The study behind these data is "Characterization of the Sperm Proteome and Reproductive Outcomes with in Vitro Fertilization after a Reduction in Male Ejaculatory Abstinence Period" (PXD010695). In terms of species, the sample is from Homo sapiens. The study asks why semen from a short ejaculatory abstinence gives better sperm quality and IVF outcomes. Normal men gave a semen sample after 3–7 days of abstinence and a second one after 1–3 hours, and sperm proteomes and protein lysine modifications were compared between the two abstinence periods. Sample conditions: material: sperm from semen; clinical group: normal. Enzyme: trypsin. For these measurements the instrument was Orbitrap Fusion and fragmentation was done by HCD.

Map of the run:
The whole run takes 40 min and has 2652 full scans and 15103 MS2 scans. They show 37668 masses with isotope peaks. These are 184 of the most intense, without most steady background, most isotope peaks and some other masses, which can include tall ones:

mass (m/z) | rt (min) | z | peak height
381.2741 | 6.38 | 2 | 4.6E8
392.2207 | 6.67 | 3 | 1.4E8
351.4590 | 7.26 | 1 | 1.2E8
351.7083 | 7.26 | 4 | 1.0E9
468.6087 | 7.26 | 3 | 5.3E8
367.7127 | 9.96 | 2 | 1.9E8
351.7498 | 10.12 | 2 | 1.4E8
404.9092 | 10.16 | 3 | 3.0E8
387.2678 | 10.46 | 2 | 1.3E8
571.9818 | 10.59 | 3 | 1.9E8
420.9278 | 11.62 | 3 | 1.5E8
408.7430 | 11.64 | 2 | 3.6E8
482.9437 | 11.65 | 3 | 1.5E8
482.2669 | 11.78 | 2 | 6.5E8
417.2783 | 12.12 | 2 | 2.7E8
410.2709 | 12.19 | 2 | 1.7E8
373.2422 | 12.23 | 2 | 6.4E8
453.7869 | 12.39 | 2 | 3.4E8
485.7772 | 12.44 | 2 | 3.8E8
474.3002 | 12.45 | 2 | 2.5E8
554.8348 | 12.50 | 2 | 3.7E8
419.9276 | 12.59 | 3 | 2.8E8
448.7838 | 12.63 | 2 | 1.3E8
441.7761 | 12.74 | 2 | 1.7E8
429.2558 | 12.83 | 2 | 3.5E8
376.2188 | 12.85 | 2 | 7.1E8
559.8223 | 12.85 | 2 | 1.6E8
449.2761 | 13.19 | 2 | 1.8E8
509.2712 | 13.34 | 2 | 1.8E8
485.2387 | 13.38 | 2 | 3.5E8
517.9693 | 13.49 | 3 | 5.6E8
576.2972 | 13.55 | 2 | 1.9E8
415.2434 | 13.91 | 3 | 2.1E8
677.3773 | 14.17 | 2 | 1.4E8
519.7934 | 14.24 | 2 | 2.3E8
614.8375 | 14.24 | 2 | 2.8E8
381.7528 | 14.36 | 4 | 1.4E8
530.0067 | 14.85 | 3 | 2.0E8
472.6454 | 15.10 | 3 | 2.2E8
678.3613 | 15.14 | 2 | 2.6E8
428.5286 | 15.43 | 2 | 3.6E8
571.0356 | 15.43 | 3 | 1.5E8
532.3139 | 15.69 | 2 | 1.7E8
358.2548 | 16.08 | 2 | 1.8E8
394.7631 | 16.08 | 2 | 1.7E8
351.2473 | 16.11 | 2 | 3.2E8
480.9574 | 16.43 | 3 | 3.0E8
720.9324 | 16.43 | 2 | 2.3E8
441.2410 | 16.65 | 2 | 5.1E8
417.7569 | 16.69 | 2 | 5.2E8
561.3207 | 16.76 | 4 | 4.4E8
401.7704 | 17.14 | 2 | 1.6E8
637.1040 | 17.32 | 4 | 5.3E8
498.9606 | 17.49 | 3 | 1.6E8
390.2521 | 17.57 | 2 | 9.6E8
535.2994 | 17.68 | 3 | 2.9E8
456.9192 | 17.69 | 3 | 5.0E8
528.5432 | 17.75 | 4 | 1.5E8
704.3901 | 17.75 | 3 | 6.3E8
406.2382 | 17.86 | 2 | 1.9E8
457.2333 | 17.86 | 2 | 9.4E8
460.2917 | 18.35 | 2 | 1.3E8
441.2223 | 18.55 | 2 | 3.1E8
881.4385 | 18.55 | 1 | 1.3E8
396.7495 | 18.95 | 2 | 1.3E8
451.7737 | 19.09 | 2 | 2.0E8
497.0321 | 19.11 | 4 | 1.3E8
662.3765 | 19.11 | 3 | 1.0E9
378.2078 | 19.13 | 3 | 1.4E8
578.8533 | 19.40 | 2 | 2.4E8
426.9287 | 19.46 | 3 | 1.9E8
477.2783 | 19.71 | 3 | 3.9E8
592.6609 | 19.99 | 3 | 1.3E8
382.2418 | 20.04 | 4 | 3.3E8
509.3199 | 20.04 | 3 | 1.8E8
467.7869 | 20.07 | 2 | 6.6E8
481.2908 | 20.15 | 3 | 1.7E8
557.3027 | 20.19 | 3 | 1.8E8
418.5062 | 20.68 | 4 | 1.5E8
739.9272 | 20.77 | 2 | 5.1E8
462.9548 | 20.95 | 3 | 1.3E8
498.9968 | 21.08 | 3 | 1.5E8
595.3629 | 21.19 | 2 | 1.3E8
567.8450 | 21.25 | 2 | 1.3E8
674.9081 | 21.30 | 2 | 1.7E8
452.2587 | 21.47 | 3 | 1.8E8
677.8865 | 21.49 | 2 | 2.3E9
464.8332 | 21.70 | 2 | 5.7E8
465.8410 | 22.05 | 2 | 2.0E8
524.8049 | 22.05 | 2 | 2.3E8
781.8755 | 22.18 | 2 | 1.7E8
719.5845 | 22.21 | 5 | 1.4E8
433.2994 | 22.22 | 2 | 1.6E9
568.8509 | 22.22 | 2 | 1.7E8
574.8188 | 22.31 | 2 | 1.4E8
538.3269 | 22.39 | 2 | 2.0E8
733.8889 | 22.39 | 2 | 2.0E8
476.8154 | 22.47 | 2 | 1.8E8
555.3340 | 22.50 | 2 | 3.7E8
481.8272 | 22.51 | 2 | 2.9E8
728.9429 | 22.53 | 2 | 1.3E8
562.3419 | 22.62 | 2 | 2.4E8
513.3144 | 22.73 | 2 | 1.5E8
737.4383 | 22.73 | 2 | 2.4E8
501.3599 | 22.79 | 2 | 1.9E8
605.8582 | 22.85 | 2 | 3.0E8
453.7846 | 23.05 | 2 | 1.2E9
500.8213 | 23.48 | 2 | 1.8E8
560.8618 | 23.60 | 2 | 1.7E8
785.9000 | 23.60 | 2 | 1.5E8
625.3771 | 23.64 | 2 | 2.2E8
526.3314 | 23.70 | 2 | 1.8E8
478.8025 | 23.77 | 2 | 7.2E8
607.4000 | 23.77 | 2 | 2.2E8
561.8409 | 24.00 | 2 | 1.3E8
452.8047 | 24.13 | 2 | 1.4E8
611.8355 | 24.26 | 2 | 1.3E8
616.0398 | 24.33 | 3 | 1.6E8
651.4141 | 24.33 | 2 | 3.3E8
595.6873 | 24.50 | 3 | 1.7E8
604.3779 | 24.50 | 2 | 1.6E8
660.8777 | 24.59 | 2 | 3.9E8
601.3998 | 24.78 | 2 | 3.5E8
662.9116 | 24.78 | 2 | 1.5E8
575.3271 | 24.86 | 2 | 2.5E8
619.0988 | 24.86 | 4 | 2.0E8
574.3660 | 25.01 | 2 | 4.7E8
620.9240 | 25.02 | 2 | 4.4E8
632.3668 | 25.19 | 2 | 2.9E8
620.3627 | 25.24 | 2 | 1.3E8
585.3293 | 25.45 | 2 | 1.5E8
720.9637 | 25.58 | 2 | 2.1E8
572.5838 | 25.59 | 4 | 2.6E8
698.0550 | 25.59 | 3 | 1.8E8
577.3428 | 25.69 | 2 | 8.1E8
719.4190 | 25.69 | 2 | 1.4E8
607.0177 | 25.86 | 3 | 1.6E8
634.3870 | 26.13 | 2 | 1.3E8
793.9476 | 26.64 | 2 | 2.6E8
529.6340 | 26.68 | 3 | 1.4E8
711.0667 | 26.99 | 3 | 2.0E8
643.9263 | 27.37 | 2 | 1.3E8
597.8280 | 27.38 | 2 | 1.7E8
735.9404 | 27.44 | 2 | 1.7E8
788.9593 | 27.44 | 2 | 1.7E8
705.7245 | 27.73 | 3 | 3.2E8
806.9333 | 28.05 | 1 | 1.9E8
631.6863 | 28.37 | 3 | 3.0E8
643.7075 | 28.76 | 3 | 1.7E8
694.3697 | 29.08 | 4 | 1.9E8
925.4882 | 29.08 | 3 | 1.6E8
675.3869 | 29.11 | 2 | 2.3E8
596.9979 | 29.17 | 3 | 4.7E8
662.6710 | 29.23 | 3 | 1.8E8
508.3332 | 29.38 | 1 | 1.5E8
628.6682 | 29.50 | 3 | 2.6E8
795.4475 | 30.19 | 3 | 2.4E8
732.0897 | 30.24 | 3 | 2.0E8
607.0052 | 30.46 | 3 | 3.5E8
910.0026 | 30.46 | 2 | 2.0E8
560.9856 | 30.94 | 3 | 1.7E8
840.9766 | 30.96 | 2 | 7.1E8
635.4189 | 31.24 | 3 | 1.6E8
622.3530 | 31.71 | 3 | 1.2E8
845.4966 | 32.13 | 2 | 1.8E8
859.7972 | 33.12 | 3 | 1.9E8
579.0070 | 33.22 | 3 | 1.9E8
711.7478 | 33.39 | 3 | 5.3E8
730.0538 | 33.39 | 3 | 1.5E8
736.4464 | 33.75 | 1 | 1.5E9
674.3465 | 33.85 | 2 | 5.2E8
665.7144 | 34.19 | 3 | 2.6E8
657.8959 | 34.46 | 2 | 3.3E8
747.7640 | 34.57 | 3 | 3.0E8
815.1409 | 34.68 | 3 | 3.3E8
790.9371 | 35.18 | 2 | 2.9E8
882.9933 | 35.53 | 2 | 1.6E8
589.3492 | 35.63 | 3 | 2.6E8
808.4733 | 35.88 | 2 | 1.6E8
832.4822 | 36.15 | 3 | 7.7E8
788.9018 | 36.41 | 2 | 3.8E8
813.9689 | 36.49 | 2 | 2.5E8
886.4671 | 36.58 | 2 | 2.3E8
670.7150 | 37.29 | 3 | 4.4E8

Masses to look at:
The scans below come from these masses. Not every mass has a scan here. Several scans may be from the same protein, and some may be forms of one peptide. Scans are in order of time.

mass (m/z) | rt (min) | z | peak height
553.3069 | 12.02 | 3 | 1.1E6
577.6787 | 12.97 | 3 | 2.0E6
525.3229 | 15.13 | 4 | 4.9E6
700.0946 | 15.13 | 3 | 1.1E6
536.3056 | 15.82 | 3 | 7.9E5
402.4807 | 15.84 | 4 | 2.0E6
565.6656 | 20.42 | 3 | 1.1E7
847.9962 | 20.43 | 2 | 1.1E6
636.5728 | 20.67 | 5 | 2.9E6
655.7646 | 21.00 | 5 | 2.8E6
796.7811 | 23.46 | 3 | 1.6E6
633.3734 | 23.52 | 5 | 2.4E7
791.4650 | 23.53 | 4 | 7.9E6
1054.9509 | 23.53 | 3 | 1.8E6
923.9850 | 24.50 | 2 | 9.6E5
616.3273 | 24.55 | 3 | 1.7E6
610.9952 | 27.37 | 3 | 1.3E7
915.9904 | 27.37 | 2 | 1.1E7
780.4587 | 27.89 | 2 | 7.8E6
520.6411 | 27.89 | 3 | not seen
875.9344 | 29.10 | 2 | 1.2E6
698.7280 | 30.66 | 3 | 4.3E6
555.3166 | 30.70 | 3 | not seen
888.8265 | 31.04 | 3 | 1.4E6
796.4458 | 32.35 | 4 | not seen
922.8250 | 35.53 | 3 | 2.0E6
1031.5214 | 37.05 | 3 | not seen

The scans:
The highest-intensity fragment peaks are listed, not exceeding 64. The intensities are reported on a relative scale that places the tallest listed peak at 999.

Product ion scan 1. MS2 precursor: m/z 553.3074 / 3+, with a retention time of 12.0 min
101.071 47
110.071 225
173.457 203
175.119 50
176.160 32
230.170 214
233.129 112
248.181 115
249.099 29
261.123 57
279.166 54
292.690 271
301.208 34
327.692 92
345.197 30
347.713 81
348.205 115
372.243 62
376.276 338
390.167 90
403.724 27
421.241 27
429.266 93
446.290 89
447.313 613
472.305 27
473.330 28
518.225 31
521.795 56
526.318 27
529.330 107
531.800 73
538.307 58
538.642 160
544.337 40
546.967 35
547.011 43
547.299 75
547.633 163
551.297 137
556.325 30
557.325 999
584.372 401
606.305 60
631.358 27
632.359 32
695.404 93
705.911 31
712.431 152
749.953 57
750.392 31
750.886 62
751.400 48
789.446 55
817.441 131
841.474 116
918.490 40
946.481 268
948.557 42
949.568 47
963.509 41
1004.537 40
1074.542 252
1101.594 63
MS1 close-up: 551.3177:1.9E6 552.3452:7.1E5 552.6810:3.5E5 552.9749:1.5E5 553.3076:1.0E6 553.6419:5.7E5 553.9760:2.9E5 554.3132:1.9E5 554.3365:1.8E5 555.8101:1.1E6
Assignments:
y1	376.276
y2	447.313
y3	584.372
y3^2+	292.690
y4	712.431
y5	841.474
y5^2+	421.241
y6	1004.537
y7	1101.594
y7^2+	551.297
b1	301.208
b2	372.243
b3	429.266
b4	557.325
b6	817.441
b7	946.481
b8	1074.542
b9^2+	606.305
y4-NH3	695.404
y4-NH3^2+	348.205
a4	529.330
a6	789.446
a7	918.490
precursor-H2O^3+	547.299
precursor-NH3^3+	547.633
int(PY-CO)	233.129
int(PY)	261.123
int(PYE)	390.167
int(QPYE)	518.225
imm(Q)	101.071
imm(H)	110.071
tag ion	230.170
Top hit: (+229.16)-AAGQPYEQHAK(+229.16)
Estimated confidence: almost certain, 99%
Source protein: Cyclin-G-associated kinase (GAK, O14976)

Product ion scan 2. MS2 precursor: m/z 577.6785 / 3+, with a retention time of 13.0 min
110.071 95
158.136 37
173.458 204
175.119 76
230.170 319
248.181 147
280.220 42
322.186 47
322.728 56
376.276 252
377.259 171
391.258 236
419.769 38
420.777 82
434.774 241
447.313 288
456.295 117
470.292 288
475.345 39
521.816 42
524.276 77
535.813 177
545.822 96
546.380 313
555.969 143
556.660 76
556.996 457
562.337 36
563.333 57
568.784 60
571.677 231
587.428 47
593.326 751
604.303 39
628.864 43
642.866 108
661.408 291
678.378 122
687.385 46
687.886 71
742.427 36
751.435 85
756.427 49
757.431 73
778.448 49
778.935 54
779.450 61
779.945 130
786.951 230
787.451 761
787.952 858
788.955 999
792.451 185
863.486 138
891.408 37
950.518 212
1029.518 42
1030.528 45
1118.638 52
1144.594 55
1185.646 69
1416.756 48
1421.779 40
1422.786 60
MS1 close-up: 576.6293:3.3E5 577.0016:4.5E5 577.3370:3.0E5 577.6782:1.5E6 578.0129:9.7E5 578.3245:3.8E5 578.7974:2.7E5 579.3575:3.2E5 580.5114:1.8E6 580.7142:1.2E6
Assignments:
y1	376.276
y2	447.313
y3	546.380
y4	661.408
y5	792.451
y6	863.486
y7	950.518
y9	1144.594
b1	587.428
b2^2+	322.728
b3^2+	391.258
b4^2+	434.774
b5^2+	470.292
b6^2+	535.813
b7	1185.646
b7^2+	593.326
b8^2+	642.866
b9^2+	678.378
precursor-H2O^3+	571.677
imm(H)	110.071
tag ion	230.170
Top hit: (+229.16)-K(+229.16)GHSAMDVAK(+229.16)
Estimated confidence: almost certain, 99%
Source protein: Ankyrin repeat and EF-hand domain-containing protein 1 (ANKEF1, Q9NU02)

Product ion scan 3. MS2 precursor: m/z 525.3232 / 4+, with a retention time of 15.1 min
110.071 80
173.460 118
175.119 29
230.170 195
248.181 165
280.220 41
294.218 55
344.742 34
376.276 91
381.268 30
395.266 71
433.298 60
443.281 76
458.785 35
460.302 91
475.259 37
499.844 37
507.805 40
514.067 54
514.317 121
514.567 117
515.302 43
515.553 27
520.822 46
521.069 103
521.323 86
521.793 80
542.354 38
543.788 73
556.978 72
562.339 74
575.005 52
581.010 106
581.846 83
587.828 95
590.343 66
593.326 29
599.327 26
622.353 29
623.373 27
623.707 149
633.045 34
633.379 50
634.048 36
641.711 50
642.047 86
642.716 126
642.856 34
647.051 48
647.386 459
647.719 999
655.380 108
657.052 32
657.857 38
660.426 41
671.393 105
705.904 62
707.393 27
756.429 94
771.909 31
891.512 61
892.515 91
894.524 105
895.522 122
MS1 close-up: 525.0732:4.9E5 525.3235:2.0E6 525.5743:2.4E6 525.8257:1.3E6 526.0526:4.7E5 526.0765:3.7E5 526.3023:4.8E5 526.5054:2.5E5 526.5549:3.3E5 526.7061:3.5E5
Assignments:
y1	376.276
y3	562.339
y4^2+	460.302
y6^2+	581.846
y7^2+	655.380
y8^2+	705.904
y9^2+	756.429
b1^2+	294.218
b2^2+	344.742
b3^2+	395.266
b6^2+	590.343
b9^3+	575.005
precursor-H2O^4+	520.822
precursor-NH3^4+	521.069
tag ion	230.170
precursor-NH3^4+ iso1	521.323
Top hit: (+229.16)-K(+229.16)TTFNEK(+229.16)GEK(+229.16)
Estimated confidence: almost certain, 99%
Source protein: Cylicin-1 (CYLC1, P35663)

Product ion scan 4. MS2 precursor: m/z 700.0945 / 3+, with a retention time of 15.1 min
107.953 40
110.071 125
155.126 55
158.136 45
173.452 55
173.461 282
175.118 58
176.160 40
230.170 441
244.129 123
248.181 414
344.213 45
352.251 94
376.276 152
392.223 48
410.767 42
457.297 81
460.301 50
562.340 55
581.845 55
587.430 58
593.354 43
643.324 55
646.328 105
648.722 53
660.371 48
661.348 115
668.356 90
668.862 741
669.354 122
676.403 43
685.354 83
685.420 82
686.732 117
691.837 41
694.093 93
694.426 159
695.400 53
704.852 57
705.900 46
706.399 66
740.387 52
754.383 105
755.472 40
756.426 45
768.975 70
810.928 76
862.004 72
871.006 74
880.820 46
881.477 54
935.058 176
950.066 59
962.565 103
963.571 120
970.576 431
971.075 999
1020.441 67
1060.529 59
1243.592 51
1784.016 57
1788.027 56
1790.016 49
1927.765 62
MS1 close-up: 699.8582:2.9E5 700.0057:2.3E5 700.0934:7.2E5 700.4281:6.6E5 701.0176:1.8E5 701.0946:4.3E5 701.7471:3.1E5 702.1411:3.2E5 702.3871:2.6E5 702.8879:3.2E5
Same neutral mass as scan 3, at another charge and at about the same time. The peaks in common include scan 3's y1, y3, y4^2+, y6^2+, y8^2+ and y9^2+.
Assignments:
y1	376.276
y3	562.340
y4^2+	460.301
y6^2+	581.845
y8^2+	705.900
y9^2+	756.426
b1	587.430
b7^2+	768.975
b9^2+	862.004
precursor-H2O^3+	694.093
tag ion	230.170
precursor-H2O^3+ iso1	694.426
y8^2+ iso1	706.399
Top hit: (+229.16)-K(+229.16)TTFNEK(+229.16)GEK(+229.16)
Estimated confidence: highly likely, 90%
Source protein: Cylicin-1 (CYLC1, P35663)

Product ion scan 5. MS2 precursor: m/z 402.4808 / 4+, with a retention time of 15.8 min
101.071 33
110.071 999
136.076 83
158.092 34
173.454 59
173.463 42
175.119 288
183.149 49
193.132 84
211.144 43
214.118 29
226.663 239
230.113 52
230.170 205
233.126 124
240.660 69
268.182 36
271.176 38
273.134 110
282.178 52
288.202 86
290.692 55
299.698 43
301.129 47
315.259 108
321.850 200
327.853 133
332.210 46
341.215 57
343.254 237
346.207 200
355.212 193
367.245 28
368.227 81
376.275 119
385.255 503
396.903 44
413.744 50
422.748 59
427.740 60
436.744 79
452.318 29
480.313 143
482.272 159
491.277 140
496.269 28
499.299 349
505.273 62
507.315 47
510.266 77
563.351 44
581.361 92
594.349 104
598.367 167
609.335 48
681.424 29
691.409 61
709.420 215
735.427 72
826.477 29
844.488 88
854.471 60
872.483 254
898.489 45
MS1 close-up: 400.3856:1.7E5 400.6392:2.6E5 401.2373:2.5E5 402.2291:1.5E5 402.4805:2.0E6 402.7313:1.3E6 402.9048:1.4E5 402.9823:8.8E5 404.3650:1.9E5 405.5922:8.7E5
Assignments:
y1	175.119
y2	288.202
y3	385.255
y3^2+	193.132
y4	499.299
y5	598.367
y6	735.427
y7	898.489
b1	343.254
b2	480.313
b2^2+	240.660
b3	581.361
b4	709.420
b4^2+	355.212
b5	872.483
b5^2+	436.744
b6^2+	505.273
y1-NH3	158.092
y2-NH3	271.176
y3-H2O	367.245
y3-NH3	368.227
y4-NH3	482.272
b3-H2O	563.351
b3-H2O^2+	282.178
b4-H2O	691.409
b4-H2O^2+	346.207
b5-H2O	854.471
b5-H2O^2+	427.740
b6-H2O^2+	496.269
a1	315.259
a2	452.318
a4	681.424
a5	844.488
int(PL-CO)	183.149
int(PL)	211.144
int(VN)	214.118
int(TQ)	230.113
int(YH-CO)	273.134
int(YH)	301.129
imm(Q)	101.071
imm(H)	110.071
imm(Y)	136.076
tag ion	230.170
Top hit: (+229.16)-LHTQYHVNPLR
Estimated confidence: almost certain, 99%
Source protein: Protein CFAP144P1 (CFAP144P1, Q6ZVS7)

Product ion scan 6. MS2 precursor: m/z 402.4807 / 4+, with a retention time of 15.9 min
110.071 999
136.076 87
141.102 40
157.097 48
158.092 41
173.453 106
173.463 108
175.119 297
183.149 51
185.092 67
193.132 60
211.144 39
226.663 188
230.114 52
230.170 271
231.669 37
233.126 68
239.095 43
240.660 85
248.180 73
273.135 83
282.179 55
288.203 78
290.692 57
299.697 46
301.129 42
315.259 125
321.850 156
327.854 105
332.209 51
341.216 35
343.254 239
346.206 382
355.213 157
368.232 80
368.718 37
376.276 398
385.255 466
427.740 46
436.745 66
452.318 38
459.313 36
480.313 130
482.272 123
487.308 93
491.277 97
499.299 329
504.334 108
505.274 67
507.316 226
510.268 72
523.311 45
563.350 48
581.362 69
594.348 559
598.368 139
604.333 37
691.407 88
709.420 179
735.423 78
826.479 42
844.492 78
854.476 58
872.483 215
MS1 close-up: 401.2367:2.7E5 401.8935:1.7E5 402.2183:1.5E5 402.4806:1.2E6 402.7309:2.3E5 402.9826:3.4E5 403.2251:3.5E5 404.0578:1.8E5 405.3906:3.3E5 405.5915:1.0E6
Same precursor as scan 5 and at about the same time. Recurring here: that scan's b6^2+, y1, y2, y3, y3^2+, y4, y5 and y6.
Assignments:
y1	175.119
y2	288.203
y3	385.255
y3^2+	193.132
y4	499.299
y5	598.368
y6	735.423
b1	343.254
b2	480.313
b2^2+	240.660
b3	581.362
b4	709.420
b4^2+	355.213
b5	872.483
b5^2+	436.745
b6^2+	505.274
y1-NH3	158.092
y3-NH3	368.232
y4-NH3	482.272
b3-H2O	563.350
b3-H2O^2+	282.179
b4-H2O	691.407
b4-H2O^2+	346.206
b5-H2O	854.476
b5-H2O^2+	427.740
a1	315.259
a2	452.318
a5	844.492
int(PL-CO)	183.149
int(PL)	211.144
int(TQ)	230.114
int(YH-CO)	273.135
int(YH)	301.129
imm(H)	110.071
imm(Y)	136.076
tag ion	230.170
Top hit: (+229.16)-LHTQYHVNPLR
Estimated confidence: almost certain, 99%
Source protein: Protein CFAP144P1 (CFAP144P1, Q6ZVS7)

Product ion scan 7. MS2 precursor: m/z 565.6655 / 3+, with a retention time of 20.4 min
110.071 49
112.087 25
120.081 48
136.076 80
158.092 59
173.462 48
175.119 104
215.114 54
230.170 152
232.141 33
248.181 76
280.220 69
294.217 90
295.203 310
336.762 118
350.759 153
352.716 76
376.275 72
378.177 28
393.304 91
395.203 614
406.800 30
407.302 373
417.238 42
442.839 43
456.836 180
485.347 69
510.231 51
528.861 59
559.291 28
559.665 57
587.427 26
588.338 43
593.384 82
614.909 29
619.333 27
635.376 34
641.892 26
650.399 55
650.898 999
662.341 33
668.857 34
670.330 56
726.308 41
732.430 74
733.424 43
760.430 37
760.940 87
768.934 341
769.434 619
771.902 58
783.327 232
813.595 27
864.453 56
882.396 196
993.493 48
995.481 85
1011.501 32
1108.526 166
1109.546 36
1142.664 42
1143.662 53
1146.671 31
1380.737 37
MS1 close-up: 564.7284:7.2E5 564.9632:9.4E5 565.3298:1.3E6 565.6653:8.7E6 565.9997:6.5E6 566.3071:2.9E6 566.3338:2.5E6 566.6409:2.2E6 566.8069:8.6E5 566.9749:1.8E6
Assignments:
y1	175.119
y2	232.141
y3	395.203
y4	510.231
y6	726.308
y7	783.327
y8	882.396
y9	995.481
b1	587.427
b1^2+	294.217
b2^2+	350.759
b3	813.595
b3^2+	407.302
b4^2+	456.836
b5^2+	485.347
b6^2+	528.861
b7^2+	593.384
b8^2+	650.898
b9^2+	732.430
b10^2+	760.940
y1-NH3	158.092
y2-NH3	215.114
y3-NH3	378.177
b8-H2O^2+	641.892
precursor-H2O^3+	559.665
imm(R-NH3)	112.087
imm(Y)	136.076
tag ion	230.170
Top hit: (+229.16)-K(+229.16)LLVGSEDYGR
Estimated confidence: almost certain, 99%
Source protein: Spectrin alpha chain, non-erythrocytic 1 (SPTAN1, Q13813)

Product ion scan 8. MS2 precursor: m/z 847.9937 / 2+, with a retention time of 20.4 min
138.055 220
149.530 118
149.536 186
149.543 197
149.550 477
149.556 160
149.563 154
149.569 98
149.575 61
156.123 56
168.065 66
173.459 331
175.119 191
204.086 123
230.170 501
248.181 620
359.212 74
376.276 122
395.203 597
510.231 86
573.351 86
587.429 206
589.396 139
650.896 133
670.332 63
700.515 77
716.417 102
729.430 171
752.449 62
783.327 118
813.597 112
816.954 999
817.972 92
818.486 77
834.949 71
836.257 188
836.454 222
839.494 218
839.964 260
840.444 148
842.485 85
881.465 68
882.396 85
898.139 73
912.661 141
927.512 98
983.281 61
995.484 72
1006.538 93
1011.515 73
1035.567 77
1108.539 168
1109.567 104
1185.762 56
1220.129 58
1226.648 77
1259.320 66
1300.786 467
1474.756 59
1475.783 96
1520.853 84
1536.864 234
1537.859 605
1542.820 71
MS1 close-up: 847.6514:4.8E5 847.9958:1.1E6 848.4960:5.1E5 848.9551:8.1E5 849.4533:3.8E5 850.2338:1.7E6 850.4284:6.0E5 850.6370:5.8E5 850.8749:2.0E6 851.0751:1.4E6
The same neutral mass as scan 7, at another charge and at about the same time. Shared peaks include scan 7's b3, b8^2+, y1, y3, y4, y7, y8 and y9.
Assignments:
y1	175.119
y3	395.203
y4	510.231
y7	783.327
y8	882.396
y9	995.484
b1	587.429
b2	700.515
b3	813.597
b4	912.661
b7	1185.762
b8	1300.786
b8^2+	650.896
tag ion	230.170
Top hit: (+229.16)-K(+229.16)LLVGSEDYGR
Estimated confidence: almost certain, 99%
Source protein: Spectrin alpha chain, non-erythrocytic 1 (SPTAN1, Q13813)

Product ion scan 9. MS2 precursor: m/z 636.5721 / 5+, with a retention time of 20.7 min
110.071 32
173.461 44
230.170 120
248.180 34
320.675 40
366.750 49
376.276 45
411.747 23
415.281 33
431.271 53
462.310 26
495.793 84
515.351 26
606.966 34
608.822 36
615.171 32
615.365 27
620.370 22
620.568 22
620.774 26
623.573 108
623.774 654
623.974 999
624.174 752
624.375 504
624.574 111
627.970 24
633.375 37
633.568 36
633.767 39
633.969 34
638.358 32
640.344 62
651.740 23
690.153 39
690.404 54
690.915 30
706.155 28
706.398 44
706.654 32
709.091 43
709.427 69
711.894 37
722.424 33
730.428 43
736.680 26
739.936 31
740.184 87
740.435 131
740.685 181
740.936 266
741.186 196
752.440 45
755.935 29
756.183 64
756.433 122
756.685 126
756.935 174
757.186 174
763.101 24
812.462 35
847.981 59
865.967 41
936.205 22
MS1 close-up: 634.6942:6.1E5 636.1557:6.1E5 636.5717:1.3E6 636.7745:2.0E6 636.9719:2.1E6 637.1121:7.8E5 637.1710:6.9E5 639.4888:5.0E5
Assignments:
y1	376.276
y4^2+	366.750
y5^2+	431.271
y6^2+	495.793
y9^2+	638.358
y10^2+	711.894
b3^2+	415.281
b6^3+	462.310
b13^3+	730.428
y2-NH3	515.351
precursor-CH4SO^5+	623.774
tag ion	230.170
precursor-CH4SO^5+ iso1	623.974
precursor-CH4SO^5+ iso2	624.174
precursor-CH4SO^5+ iso3	624.375
Top hit: (+229.16)-ELK(+229.16)PTK(+229.16)PM(+15.99)QFLGDEETVRK(+229.16)
Estimated confidence: highly likely, 90%
Source protein: Phosphoglycerate mutase 2 (PGAM2, P15259)

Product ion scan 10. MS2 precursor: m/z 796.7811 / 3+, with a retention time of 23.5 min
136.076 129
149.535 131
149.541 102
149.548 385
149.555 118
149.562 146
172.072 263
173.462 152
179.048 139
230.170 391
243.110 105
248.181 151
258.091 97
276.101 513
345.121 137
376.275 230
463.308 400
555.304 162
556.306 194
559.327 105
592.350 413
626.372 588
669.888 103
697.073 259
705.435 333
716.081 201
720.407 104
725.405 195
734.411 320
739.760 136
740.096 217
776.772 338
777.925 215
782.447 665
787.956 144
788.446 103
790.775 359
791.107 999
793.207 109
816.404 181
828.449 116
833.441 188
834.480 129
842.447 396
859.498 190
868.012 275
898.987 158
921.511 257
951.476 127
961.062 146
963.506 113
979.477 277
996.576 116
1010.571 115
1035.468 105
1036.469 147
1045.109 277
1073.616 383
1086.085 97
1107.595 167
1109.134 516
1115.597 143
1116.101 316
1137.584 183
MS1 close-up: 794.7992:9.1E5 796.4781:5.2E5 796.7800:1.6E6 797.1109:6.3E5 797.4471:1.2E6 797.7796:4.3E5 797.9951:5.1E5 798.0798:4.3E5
Assignments:
y1	376.275
y2	463.308
y3	592.350
y4	705.435
y5	834.480
y6	921.511
y8	1137.584
b7^2+	626.372
b8^2+	669.888
b9^2+	734.411
b10^2+	777.925
b11^2+	842.447
b12^2+	898.987
b13^2+	963.506
b9-H2O^2+	725.405
b11-H2O^2+	833.441
precursor-H2O^3+	790.775
precursor-NH3^3+	791.107
tag ion	230.170
Top hit: (+229.16)-K(+229.16)ITFSTDSESELESK(+229.16)
Estimated confidence: highly likely, 90%
Source protein: Cylicin-1 (CYLC1, P35663)

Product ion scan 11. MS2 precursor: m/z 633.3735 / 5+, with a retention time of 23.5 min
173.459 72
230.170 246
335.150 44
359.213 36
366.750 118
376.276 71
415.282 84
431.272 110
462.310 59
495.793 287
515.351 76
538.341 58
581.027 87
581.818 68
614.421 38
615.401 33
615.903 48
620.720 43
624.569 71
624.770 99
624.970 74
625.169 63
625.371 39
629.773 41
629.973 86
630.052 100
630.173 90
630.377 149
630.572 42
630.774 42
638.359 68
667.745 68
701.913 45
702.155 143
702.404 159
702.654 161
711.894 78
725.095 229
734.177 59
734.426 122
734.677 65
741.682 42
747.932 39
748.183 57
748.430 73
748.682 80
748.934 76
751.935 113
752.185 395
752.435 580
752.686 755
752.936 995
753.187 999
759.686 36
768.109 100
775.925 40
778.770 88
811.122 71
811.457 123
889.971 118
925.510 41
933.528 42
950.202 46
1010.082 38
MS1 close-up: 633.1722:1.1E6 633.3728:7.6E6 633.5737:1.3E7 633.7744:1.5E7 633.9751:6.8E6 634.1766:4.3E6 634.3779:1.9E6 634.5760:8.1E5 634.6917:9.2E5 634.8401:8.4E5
Compared with scan 9, this peptide measures about 15.99 Da lighter. Shared peaks include scan 9's b3^2+, b6^3+, y1, y4^2+, y5^2+, y6^2+, y9^2+ and y10^2+. Moved by the same mass, divided by the ion's charge: that scan's b13^3+ to 725.095.
Assignments:
y1	376.276
y4^2+	366.750
y5^2+	431.272
y6^2+	495.793
y8^2+	581.818
y9^2+	638.359
y10^2+	711.894
y11^2+	775.925
y13^2+	889.971
y16^3+	778.770
b1	359.213
b3^2+	415.282
b6^3+	462.310
b8^3+	538.341
b9^3+	581.027
b10^3+	630.052
b11^3+	667.745
b13^3+	725.095
b14^3+	768.109
b15^3+	811.122
y2-NH3	515.351
y3-NH3	614.421
precursor-H2O^5+	629.773
precursor-NH3^5+	629.973
tag ion	230.170
precursor-NH3^5+ iso1	630.173
precursor-NH3^5+ iso2	630.377
precursor-NH3^5+ iso3	630.572
b15^3+ iso1	811.457
Top hit: (+229.16)-ELK(+229.16)PTK(+229.16)PMQFLGDEETVRK(+229.16)
Estimated confidence: almost certain, 99%
Source protein: Phosphoglycerate mutase 2 (PGAM2, P15259)

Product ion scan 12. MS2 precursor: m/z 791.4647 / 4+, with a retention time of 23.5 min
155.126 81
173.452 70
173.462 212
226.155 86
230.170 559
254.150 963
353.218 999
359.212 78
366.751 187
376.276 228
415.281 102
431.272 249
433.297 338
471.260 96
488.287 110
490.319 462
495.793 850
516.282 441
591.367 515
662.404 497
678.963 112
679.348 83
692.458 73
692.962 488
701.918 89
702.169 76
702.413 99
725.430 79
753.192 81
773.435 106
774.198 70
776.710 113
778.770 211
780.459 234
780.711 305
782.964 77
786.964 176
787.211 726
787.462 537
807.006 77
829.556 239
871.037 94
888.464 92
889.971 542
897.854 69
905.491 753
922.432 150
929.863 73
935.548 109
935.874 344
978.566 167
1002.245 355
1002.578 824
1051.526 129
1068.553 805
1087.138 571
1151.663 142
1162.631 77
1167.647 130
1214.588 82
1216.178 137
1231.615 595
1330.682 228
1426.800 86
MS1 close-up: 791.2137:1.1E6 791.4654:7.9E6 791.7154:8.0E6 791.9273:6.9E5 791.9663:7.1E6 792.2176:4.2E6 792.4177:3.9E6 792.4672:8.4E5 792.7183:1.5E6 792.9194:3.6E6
The same neutral mass as scan 11, at another charge and at about the same time. Recurring here: that scan's b1, b3^2+, y1, y4^2+, y5^2+, y6^2+, y13^2+ and y16^3+.
Assignments:
y1	376.276
y4^2+	366.751
y5^2+	431.272
y6^2+	495.793
y8	1162.631
y13^2+	889.971
y16^2+	1167.647
y16^3+	778.770
y17^3+	897.854
y18^3+	935.548
y18^4+	701.918
b1	359.212
b3	829.556
b3^2+	415.281
b6^2+	692.962
b8^2+	807.006
b9^2+	871.037
b13^2+	1087.138
b14^2+	1151.663
b15^2+	1216.178
b18^3+	929.863
precursor-H2O^4+	786.964
precursor-NH3^4+	787.211
tag ion	230.170
y18^4+ iso1	702.169
precursor-NH3^4+ iso1	787.462
Top hit: (+229.16)-ELK(+229.16)PTK(+229.16)PMQFLGDEETVRK(+229.16)
Estimated confidence: almost certain, 99%
Source protein: Phosphoglycerate mutase 2 (PGAM2, P15259)

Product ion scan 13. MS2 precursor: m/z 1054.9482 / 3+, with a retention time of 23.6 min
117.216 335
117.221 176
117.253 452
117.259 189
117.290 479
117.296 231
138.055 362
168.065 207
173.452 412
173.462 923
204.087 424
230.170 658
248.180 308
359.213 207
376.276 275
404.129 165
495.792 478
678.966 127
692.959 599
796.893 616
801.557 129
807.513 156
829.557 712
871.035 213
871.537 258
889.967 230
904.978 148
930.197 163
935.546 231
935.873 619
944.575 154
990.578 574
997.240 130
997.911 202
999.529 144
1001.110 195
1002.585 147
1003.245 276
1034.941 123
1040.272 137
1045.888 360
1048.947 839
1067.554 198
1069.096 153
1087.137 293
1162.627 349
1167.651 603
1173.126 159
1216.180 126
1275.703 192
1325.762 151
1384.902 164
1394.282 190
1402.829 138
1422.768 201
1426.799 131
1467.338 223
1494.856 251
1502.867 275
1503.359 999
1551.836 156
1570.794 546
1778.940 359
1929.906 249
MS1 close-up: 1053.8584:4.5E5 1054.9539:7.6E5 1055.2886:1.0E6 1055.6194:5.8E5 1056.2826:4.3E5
Same neutral mass as scan 12, at another charge and at about the same time. Shared peaks include that scan's b13^2+, b15^2+, y1, y6^2+, y8, y13^2+, y16^2+ and y18^3+.
Assignments:
y1	376.276
y6	990.578
y6^2+	495.792
y8	1162.627
y9	1275.703
y10	1422.768
y13	1778.940
y13^2+	889.967
y16^2+	1167.651
y18^2+	1402.829
y18^3+	935.546
b1	359.213
b3	829.557
b6	1384.902
b6^2+	692.959
b9^2+	871.035
b10^2+	944.575
b11^2+	1001.110
b13^2+	1087.137
b15^2+	1216.180
b18^2+	1394.282
a3	801.557
precursor-H2O^3+	1048.947
tag ion	230.170
b9^2+ iso1	871.537
y18^3+ iso1	935.873
Top hit: (+229.16)-ELK(+229.16)PTK(+229.16)PMQFLGDEETVRK(+229.16)
Estimated confidence: almost certain, 99%
Source protein: Phosphoglycerate mutase 2 (PGAM2, P15259)

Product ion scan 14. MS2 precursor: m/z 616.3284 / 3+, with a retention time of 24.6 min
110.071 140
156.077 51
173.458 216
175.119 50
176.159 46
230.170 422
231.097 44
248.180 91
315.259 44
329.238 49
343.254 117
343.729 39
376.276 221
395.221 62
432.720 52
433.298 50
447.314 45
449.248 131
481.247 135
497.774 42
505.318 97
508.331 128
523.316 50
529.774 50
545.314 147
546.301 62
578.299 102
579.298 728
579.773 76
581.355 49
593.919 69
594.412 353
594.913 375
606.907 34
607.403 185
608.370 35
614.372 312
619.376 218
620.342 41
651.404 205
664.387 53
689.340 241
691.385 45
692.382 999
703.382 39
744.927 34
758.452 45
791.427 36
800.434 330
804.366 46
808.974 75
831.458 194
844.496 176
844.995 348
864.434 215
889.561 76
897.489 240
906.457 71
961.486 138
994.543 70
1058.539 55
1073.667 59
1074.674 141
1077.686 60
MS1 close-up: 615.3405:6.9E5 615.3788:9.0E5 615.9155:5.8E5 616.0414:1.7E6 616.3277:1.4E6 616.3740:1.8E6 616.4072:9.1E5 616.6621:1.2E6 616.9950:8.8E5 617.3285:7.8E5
Assignments:
y1	376.276
y2	505.318
y3	620.342
y5	864.434
y5^2+	432.720
y6	961.486
y6^2+	481.247
y7	1058.539
y7^2+	529.774
y8^2+	578.299
b3	579.298
b4	692.382
y4-CH4SO	703.382
y5-CH4SO	800.434
y6-CH4SO	897.489
y6-CH4SO^2+	449.248
y7-CH4SO	994.543
y7-CH4SO^2+	497.774
y8-CH4SO^2+	546.301
a4	664.387
tag ion	230.170
Top hit: (+229.16)-SFDIPPPPM(+15.99)DEK(+229.16)
Estimated confidence: almost certain, 99%
Source protein: Phosphoglycerate mutase 2 (PGAM2, P15259)

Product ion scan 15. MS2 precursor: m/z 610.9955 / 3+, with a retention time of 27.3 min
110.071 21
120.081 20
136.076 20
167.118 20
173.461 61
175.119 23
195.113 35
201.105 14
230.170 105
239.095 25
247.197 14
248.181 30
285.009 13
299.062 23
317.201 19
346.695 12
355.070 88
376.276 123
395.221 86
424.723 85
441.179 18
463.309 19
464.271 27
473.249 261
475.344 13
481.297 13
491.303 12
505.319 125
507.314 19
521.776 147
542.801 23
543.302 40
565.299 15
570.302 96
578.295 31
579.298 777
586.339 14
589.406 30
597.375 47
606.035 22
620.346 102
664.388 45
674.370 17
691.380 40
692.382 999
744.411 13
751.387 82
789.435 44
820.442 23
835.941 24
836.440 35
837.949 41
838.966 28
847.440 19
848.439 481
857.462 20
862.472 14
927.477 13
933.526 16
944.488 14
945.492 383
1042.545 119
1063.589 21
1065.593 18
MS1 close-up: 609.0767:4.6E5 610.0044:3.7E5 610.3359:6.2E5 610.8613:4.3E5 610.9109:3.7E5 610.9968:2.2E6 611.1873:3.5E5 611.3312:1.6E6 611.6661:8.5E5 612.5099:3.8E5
Against scan 14, the neutral mass is about 16.00 Da lighter. Recurring here: scan 14's b3, b4, y1, y2 and y3. Moved by the same mass, divided by the ion's charge: scan 14's y5 to 848.439, y5^2+ to 424.723, y6 to 945.492, y6^2+ to 473.249, y7 to 1042.545.
Assignments:
y1	376.276
y2	505.319
y3	620.346
y4	751.387
y5	848.439
y5^2+	424.723
y6	945.492
y6^2+	473.249
y7	1042.545
y7^2+	521.776
y8^2+	570.302
b1	317.201
b2	464.271
b3	579.298
b4	692.382
b5	789.435
y6-H2O	927.477
b4-H2O	674.370
a4	664.388
int(PP-CO)	167.118
int(PP)	195.113
int(PPMD)	441.179
imm(F)	120.081
tag ion	230.170
Top hit: (+229.16)-SFDIPPPPMDEK(+229.16)
Estimated confidence: almost certain, 99%
Source protein: Phosphoglycerate mutase 2 (PGAM2, P15259)

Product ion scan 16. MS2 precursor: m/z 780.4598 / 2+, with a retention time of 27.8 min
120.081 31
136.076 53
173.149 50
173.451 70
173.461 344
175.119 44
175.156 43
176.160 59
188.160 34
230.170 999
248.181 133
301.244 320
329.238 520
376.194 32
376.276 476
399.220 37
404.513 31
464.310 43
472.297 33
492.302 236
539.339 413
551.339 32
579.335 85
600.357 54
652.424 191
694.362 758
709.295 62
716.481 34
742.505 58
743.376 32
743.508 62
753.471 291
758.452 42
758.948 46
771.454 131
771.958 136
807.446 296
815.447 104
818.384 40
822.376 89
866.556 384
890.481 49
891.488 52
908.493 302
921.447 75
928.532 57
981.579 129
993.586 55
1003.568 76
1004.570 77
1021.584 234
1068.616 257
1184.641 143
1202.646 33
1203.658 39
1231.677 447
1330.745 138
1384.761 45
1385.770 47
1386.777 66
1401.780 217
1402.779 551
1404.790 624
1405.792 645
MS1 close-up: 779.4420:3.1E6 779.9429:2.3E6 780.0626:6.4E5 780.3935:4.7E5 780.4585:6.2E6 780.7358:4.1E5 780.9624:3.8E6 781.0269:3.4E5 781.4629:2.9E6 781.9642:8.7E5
Assignments:
y1	376.276
y2	539.339
y3	652.424
y4	753.471
y5	866.556
y6	981.579
y7	1068.616
y8	1231.677
b1	329.238
b2	492.302
b3	579.335
b4	694.362
b5	807.446
b6	908.493
b7	1021.584
b8	1184.641
b6-H2O	890.481
b7-H2O	1003.568
a1	301.244
a2	464.310
a3	551.339
a7	993.586
precursor-H2O^2+	771.454
imm(Y)	136.076
tag ion	230.170
precursor-H2O^2+ iso1	771.958
b6-H2O iso1	891.488
b7-H2O iso1	1004.570
Top hit: (+229.16)-VYSDITLYK(+229.16)
Estimated confidence: almost certain, 99%
Source protein: Protein CFAP144P1 (CFAP144P1, Q6ZVS7)

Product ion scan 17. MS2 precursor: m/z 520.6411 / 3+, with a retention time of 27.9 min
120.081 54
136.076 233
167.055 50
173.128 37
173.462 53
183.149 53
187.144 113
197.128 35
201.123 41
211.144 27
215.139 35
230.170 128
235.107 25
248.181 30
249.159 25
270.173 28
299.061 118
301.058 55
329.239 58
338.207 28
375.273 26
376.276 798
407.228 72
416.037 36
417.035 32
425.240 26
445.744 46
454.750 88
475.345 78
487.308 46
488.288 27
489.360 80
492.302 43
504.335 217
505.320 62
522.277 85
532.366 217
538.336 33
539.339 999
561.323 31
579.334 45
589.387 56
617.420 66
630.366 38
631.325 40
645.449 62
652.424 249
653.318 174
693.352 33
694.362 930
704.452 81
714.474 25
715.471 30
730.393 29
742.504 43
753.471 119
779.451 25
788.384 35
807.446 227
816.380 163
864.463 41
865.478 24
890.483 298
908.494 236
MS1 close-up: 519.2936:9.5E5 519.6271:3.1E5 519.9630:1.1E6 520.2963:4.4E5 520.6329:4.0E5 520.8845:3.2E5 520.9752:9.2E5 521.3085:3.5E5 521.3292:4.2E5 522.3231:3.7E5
The same neutral mass as scan 16, in a different charge state and at about the same time. Recurring here: that scan's b3, b4, b5, b6, y1, y2, y3 and y4.
Assignments:
y1	376.276
y2	539.339
y2^2+	270.173
y3	652.424
y4	753.471
b1	329.239
b2	492.302
b3	579.334
b4	694.362
b5	807.446
b6	908.494
b3-H2O	561.323
b6-H2O	890.483
a5	779.451
int(IT-CO)	187.144
int(IT-H2O)	197.128
int(IT)	215.139
imm(Y)	136.076
tag ion	230.170
Top hit: (+229.16)-VYSDITLYK(+229.16)
Estimated confidence: almost certain, 99%
Source protein: Protein CFAP144P1 (CFAP144P1, Q6ZVS7)

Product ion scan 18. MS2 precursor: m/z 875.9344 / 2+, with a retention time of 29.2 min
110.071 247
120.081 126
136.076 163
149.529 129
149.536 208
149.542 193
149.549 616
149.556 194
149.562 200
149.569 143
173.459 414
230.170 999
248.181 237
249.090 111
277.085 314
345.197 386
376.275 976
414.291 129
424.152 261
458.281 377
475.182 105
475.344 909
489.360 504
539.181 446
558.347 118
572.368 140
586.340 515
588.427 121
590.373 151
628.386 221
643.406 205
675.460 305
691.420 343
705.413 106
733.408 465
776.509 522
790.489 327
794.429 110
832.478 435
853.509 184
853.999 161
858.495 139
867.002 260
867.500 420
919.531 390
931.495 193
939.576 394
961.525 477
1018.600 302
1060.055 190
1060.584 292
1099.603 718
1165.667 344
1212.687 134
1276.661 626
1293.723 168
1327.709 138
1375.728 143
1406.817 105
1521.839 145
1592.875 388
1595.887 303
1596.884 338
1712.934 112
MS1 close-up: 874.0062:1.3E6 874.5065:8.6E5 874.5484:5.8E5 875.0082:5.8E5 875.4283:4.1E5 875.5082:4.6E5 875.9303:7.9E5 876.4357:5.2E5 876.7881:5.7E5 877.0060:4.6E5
Assignments:
y1	376.275
y2	489.360
y3	588.427
y4	675.460
y5	776.509
y6	939.576
y7	1099.603
y8	1212.687
y9	1327.709
b2	277.085
b3	424.152
b4	539.181
b4-CH4SO	475.182
a2	249.090
imm(F)	120.081
imm(Y)	136.076
tag ion	230.170
Top hit: M(+15.99)EFDIC(+57.02)YTSVLK(+229.16)
Estimated confidence: almost certain, 99%
Source protein: Phosphoglycerate mutase 2 (PGAM2, P15259)

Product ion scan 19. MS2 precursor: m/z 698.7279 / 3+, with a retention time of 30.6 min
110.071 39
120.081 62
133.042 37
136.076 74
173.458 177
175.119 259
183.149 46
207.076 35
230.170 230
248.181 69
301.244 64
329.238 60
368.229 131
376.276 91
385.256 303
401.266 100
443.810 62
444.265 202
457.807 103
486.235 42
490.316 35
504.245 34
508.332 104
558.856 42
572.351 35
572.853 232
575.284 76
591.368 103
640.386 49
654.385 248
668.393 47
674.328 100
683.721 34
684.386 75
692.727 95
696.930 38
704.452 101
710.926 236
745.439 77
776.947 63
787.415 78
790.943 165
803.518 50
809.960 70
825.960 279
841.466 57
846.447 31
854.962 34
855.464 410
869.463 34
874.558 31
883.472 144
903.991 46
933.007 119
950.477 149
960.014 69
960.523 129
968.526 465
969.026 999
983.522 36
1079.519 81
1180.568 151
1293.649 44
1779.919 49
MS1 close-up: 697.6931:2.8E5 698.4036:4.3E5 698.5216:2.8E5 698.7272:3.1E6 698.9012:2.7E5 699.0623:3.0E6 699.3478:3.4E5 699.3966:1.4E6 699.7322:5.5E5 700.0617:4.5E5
Assignments:
y1	175.119
y3	385.256
y5	674.328
y6	787.415
y7	950.477
y8	1079.519
y9	1180.568
y10	1293.649
y11^2+	825.960
y12^2+	883.472
b1	329.238
b2	444.265
b3^2+	401.266
b4^2+	457.807
b5^2+	508.332
b6^2+	572.853
b7^2+	654.385
b8^2+	710.926
b9^2+	790.943
b10^2+	855.464
b11^2+	903.991
b12^2+	960.523
y3-NH3	368.229
a1	301.244
precursor-H2O^3+	692.727
imm(C(cam))	133.042
imm(Y)	136.076
tag ion	230.170
Top hit: (+229.16)-VDK(+229.16)ITEYLC(+57.02)EPLR
Estimated confidence: almost certain, 99%
Source protein: AP-2 complex subunit beta (AP2B1, P63010) (or a close relative)

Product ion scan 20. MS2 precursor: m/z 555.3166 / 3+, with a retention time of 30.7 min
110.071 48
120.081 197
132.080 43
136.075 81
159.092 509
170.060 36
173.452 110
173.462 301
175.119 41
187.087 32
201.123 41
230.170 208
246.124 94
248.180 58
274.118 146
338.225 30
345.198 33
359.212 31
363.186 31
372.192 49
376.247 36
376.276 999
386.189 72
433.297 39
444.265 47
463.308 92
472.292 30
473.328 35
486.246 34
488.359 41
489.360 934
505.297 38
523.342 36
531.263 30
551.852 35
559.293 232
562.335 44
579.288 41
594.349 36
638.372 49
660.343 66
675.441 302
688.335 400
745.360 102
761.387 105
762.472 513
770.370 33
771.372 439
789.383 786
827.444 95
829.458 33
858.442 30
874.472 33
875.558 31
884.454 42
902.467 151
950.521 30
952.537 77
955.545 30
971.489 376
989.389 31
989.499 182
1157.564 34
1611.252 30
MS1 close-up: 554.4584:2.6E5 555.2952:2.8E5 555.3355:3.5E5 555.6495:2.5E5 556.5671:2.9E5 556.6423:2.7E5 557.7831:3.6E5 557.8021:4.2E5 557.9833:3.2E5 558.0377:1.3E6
Assignments:
y1	376.276
y2	489.360
y3	675.441
y3^2+	338.225
y4	762.472
y5	875.558
b1	345.198
b2	444.265
b3	559.293
b4	688.335
b5	789.383
b6	902.467
b7	989.499
b5-H2O	771.372
b6-H2O	884.454
b7-H2O	971.489
b8-H2O	1157.564
a4	660.343
a5	761.387
a6	874.472
int(IS)	201.123
int(SW-CO)	246.124
int(SW)	274.118
imm(W)	159.092
tag ion	230.170
Top hit: (+229.16)-DVDETISWIK(+229.16)
Estimated confidence: almost certain, 99%
Source protein: Spectrin alpha chain, non-erythrocytic 1 (SPTAN1, Q13813)

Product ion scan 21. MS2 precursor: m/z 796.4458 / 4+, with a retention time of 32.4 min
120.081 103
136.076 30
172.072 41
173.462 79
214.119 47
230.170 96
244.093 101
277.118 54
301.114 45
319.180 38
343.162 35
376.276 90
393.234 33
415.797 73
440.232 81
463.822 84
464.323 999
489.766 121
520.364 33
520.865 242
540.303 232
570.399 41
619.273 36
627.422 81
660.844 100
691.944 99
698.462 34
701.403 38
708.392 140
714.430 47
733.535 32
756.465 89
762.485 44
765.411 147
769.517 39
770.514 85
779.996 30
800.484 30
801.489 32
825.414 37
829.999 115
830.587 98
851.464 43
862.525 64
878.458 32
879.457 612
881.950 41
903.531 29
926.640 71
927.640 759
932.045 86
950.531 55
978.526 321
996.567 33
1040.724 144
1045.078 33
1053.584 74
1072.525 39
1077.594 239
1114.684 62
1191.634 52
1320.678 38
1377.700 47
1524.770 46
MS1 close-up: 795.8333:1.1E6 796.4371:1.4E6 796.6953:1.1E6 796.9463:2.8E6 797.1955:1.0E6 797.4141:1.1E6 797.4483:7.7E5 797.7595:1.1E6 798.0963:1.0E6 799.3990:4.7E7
Assignments:
y1	376.276
y2	733.535
y3	830.587
y3^2+	415.797
y4	927.640
y4^2+	464.323
y5	1040.724
y5^2+	520.865
y6^2+	570.399
y7^2+	627.422
y8^2+	691.944
y9^2+	756.465
y10^2+	829.999
y11^2+	903.531
y12^2+	932.045
y13^2+	996.567
y14^2+	1053.584
b1	393.234
b2	540.303
b4	708.392
b5	765.411
b6	879.457
b7	978.526
b8	1077.594
b9	1191.634
b10	1320.678
b11	1377.700
b12	1524.770
y14-NH3^2+	1045.078
a6	851.464
a7	950.531
int(GN)	172.072
int(NV)	214.119
int(NE)	244.093
int(FE)	277.118
int(NEG)	301.114
int(VNE)	343.162
imm(F)	120.081
imm(Y)	136.076
tag ion	230.170
Top hit: (+229.16)-YFPAGNVVNEGFFEENVLPPK(+229.16)K(+229.16)
Estimated confidence: almost certain, 99%
Source protein: Golgi-associated plant pathogenesis-related protein 1 (GLIPR2, Q9H4G4)

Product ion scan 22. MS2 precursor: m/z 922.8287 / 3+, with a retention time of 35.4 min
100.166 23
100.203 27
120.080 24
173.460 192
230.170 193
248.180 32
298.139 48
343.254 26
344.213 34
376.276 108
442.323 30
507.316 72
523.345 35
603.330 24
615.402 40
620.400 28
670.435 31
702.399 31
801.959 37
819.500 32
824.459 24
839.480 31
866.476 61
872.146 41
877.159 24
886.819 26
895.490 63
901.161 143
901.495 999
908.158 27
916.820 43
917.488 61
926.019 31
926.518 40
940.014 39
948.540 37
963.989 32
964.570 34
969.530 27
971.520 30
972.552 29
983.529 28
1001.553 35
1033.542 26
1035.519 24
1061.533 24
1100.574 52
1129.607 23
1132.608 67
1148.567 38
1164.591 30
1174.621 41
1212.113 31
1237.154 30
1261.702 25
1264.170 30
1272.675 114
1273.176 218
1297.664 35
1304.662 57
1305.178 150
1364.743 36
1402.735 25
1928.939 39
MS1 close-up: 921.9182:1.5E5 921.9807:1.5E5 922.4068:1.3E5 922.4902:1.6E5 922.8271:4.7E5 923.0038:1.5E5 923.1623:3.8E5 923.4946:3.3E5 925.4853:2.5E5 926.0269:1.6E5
Assignments:
y1	376.276
y2	523.345
y6	1035.519
b1	344.213
b4	603.330
b5	702.399
b8	1061.533
b11^2+	801.959
b12^2+	866.476
b13^2+	940.014
b14^2+	983.529
y5-CH4SO	824.459
y6-CH4SO	971.520
a8	1033.542
precursor-CH4SO^3+	901.495
precursor-H2O^3+	916.820
imm(F)	120.080
tag ion	230.170
Top hit: (+229.16)-NTTGVTEEALK(+229.16)EFSM(+15.99)MFK(+229.16)
Estimated confidence: about even, 45%
Other candidates: (+229.16)-NTTGVTEEALK(+229.16)EFSMM(+15.99)FK(+229.16), about even, 45%
Source protein: Spectrin alpha chain, non-erythrocytic 1 (SPTAN1, Q13813)

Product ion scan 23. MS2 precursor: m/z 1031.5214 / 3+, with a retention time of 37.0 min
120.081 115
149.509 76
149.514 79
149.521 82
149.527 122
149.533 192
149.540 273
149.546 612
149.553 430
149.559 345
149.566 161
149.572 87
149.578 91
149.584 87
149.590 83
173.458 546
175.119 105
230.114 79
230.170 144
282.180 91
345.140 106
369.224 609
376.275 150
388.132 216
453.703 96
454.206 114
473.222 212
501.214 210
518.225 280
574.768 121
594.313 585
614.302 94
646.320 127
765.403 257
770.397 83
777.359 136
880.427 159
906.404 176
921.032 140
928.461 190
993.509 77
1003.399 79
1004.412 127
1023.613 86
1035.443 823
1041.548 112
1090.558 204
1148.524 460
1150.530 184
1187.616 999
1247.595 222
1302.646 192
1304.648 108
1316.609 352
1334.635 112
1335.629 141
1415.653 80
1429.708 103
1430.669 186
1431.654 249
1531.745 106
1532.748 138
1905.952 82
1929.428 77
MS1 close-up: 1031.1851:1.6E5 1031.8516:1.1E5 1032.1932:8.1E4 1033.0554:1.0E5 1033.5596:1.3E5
Assignments:
y1	376.275
y4	765.403
y5	880.427
y6	993.509
y7	1090.558
y8	1187.616
y8^2+	594.313
y9	1302.646
y11	1531.745
b3	646.320
b4	777.359
b5	906.404
b6	1035.443
b7	1148.524
b8	1247.595
b9	1334.635
b9-H2O	1316.609
b10-H2O	1429.708
b10-NH3	1430.669
int(TQ)	230.114
int(TQD)	345.140
tag ion	230.170
b9 iso1	1335.629
y11 iso1	1532.748
Top hit: (+229.16)-QQC(+57.02)MEELVSLITQDPPLDMEEK(+229.16) selected as M+1
Estimated confidence: almost certain, 99%
Source protein: Serine/threonine-protein phosphatase 6 regulatory subunit 2 (PPP6R2, O75170)

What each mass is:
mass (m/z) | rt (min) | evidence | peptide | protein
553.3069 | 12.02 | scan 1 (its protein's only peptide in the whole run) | (+229.16)-AAGQPYEQHAK(+229.16) | GAK (rests on one peptide)
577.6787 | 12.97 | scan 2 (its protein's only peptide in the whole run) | (+229.16)-K(+229.16)GHSAMDVAK(+229.16) | ANKEF1 (rests on one peptide)
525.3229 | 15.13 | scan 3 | (+229.16)-K(+229.16)TTFNEK(+229.16)GEK(+229.16) | CYLC1
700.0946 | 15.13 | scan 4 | (+229.16)-K(+229.16)TTFNEK(+229.16)GEK(+229.16) | CYLC1
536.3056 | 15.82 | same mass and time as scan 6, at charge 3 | (+229.16)-LHTQYHVNPLR | CFAP144P1
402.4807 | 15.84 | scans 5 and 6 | (+229.16)-LHTQYHVNPLR | CFAP144P1
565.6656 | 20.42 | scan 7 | (+229.16)-K(+229.16)LLVGSEDYGR | SPTAN1
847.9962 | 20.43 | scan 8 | (+229.16)-K(+229.16)LLVGSEDYGR | SPTAN1
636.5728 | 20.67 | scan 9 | (+229.16)-ELK(+229.16)PTK(+229.16)PM(+15.99)QFLGDEETVRK(+229.16) | PGAM2
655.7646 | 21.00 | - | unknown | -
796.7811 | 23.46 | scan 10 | (+229.16)-K(+229.16)ITFSTDSESELESK(+229.16) | CYLC1
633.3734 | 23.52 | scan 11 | (+229.16)-ELK(+229.16)PTK(+229.16)PMQFLGDEETVRK(+229.16) | PGAM2
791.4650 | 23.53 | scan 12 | (+229.16)-ELK(+229.16)PTK(+229.16)PMQFLGDEETVRK(+229.16) | PGAM2
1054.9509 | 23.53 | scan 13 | (+229.16)-ELK(+229.16)PTK(+229.16)PMQFLGDEETVRK(+229.16) | PGAM2
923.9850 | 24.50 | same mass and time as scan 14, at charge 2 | (+229.16)-SFDIPPPPM(+15.99)DEK(+229.16) | PGAM2
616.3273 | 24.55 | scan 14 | (+229.16)-SFDIPPPPM(+15.99)DEK(+229.16) | PGAM2
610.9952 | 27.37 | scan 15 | (+229.16)-SFDIPPPPMDEK(+229.16) | PGAM2
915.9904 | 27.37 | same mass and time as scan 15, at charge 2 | (+229.16)-SFDIPPPPMDEK(+229.16) | PGAM2
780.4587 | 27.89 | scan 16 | (+229.16)-VYSDITLYK(+229.16) | CFAP144P1
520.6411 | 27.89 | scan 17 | (+229.16)-VYSDITLYK(+229.16) | CFAP144P1
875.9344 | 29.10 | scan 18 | M(+15.99)EFDIC(+57.02)YTSVLK(+229.16) | PGAM2
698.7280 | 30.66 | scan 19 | (+229.16)-VDK(+229.16)ITEYLC(+57.02)EPLR | AP2B1 (or a close relative)
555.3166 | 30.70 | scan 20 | (+229.16)-DVDETISWIK(+229.16) | SPTAN1
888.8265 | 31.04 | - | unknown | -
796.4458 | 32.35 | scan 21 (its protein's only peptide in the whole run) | (+229.16)-YFPAGNVVNEGFFEENVLPPK(+229.16)K(+229.16) | GLIPR2 (rests on one peptide)
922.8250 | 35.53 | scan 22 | (+229.16)-NTTGVTEEALK(+229.16)EFSM(+15.99)MFK(+229.16) (site uncertain) | SPTAN1
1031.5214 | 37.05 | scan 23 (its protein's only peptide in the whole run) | (+229.16)-QQC(+57.02)MEELVSLITQDPPLDMEEK(+229.16) selected as M+1 | PPP6R2 (rests on one peptide)

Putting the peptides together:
- Scans 3, 4 and 10: 2 peptides of Cylicin-1 (CYLC1, P35663). These scans cover residues 402-416 and 585-594 of its 651 residues.
- Scans 5, 6, 16 and 17: 2 peptides of Protein CFAP144P1 (CFAP144P1, Q6ZVS7). These scans cover residues 33-43 and 114-122 of its 135 residues.
- Scans 7, 8, 20 and 22: 3 peptides of Spectrin alpha chain, non-erythrocytic 1 (SPTAN1, Q13813). These scans cover residues 263-272, 1784-1794 and 2316-2333 of its 2472 residues.
- Scans 9, 11, 12, 13, 14, 15 and 18: 3 peptides of Phosphoglycerate mutase 2 (PGAM2, P15259). These scans cover residues 50-61, 118-129 and 223-241 of its 253 residues.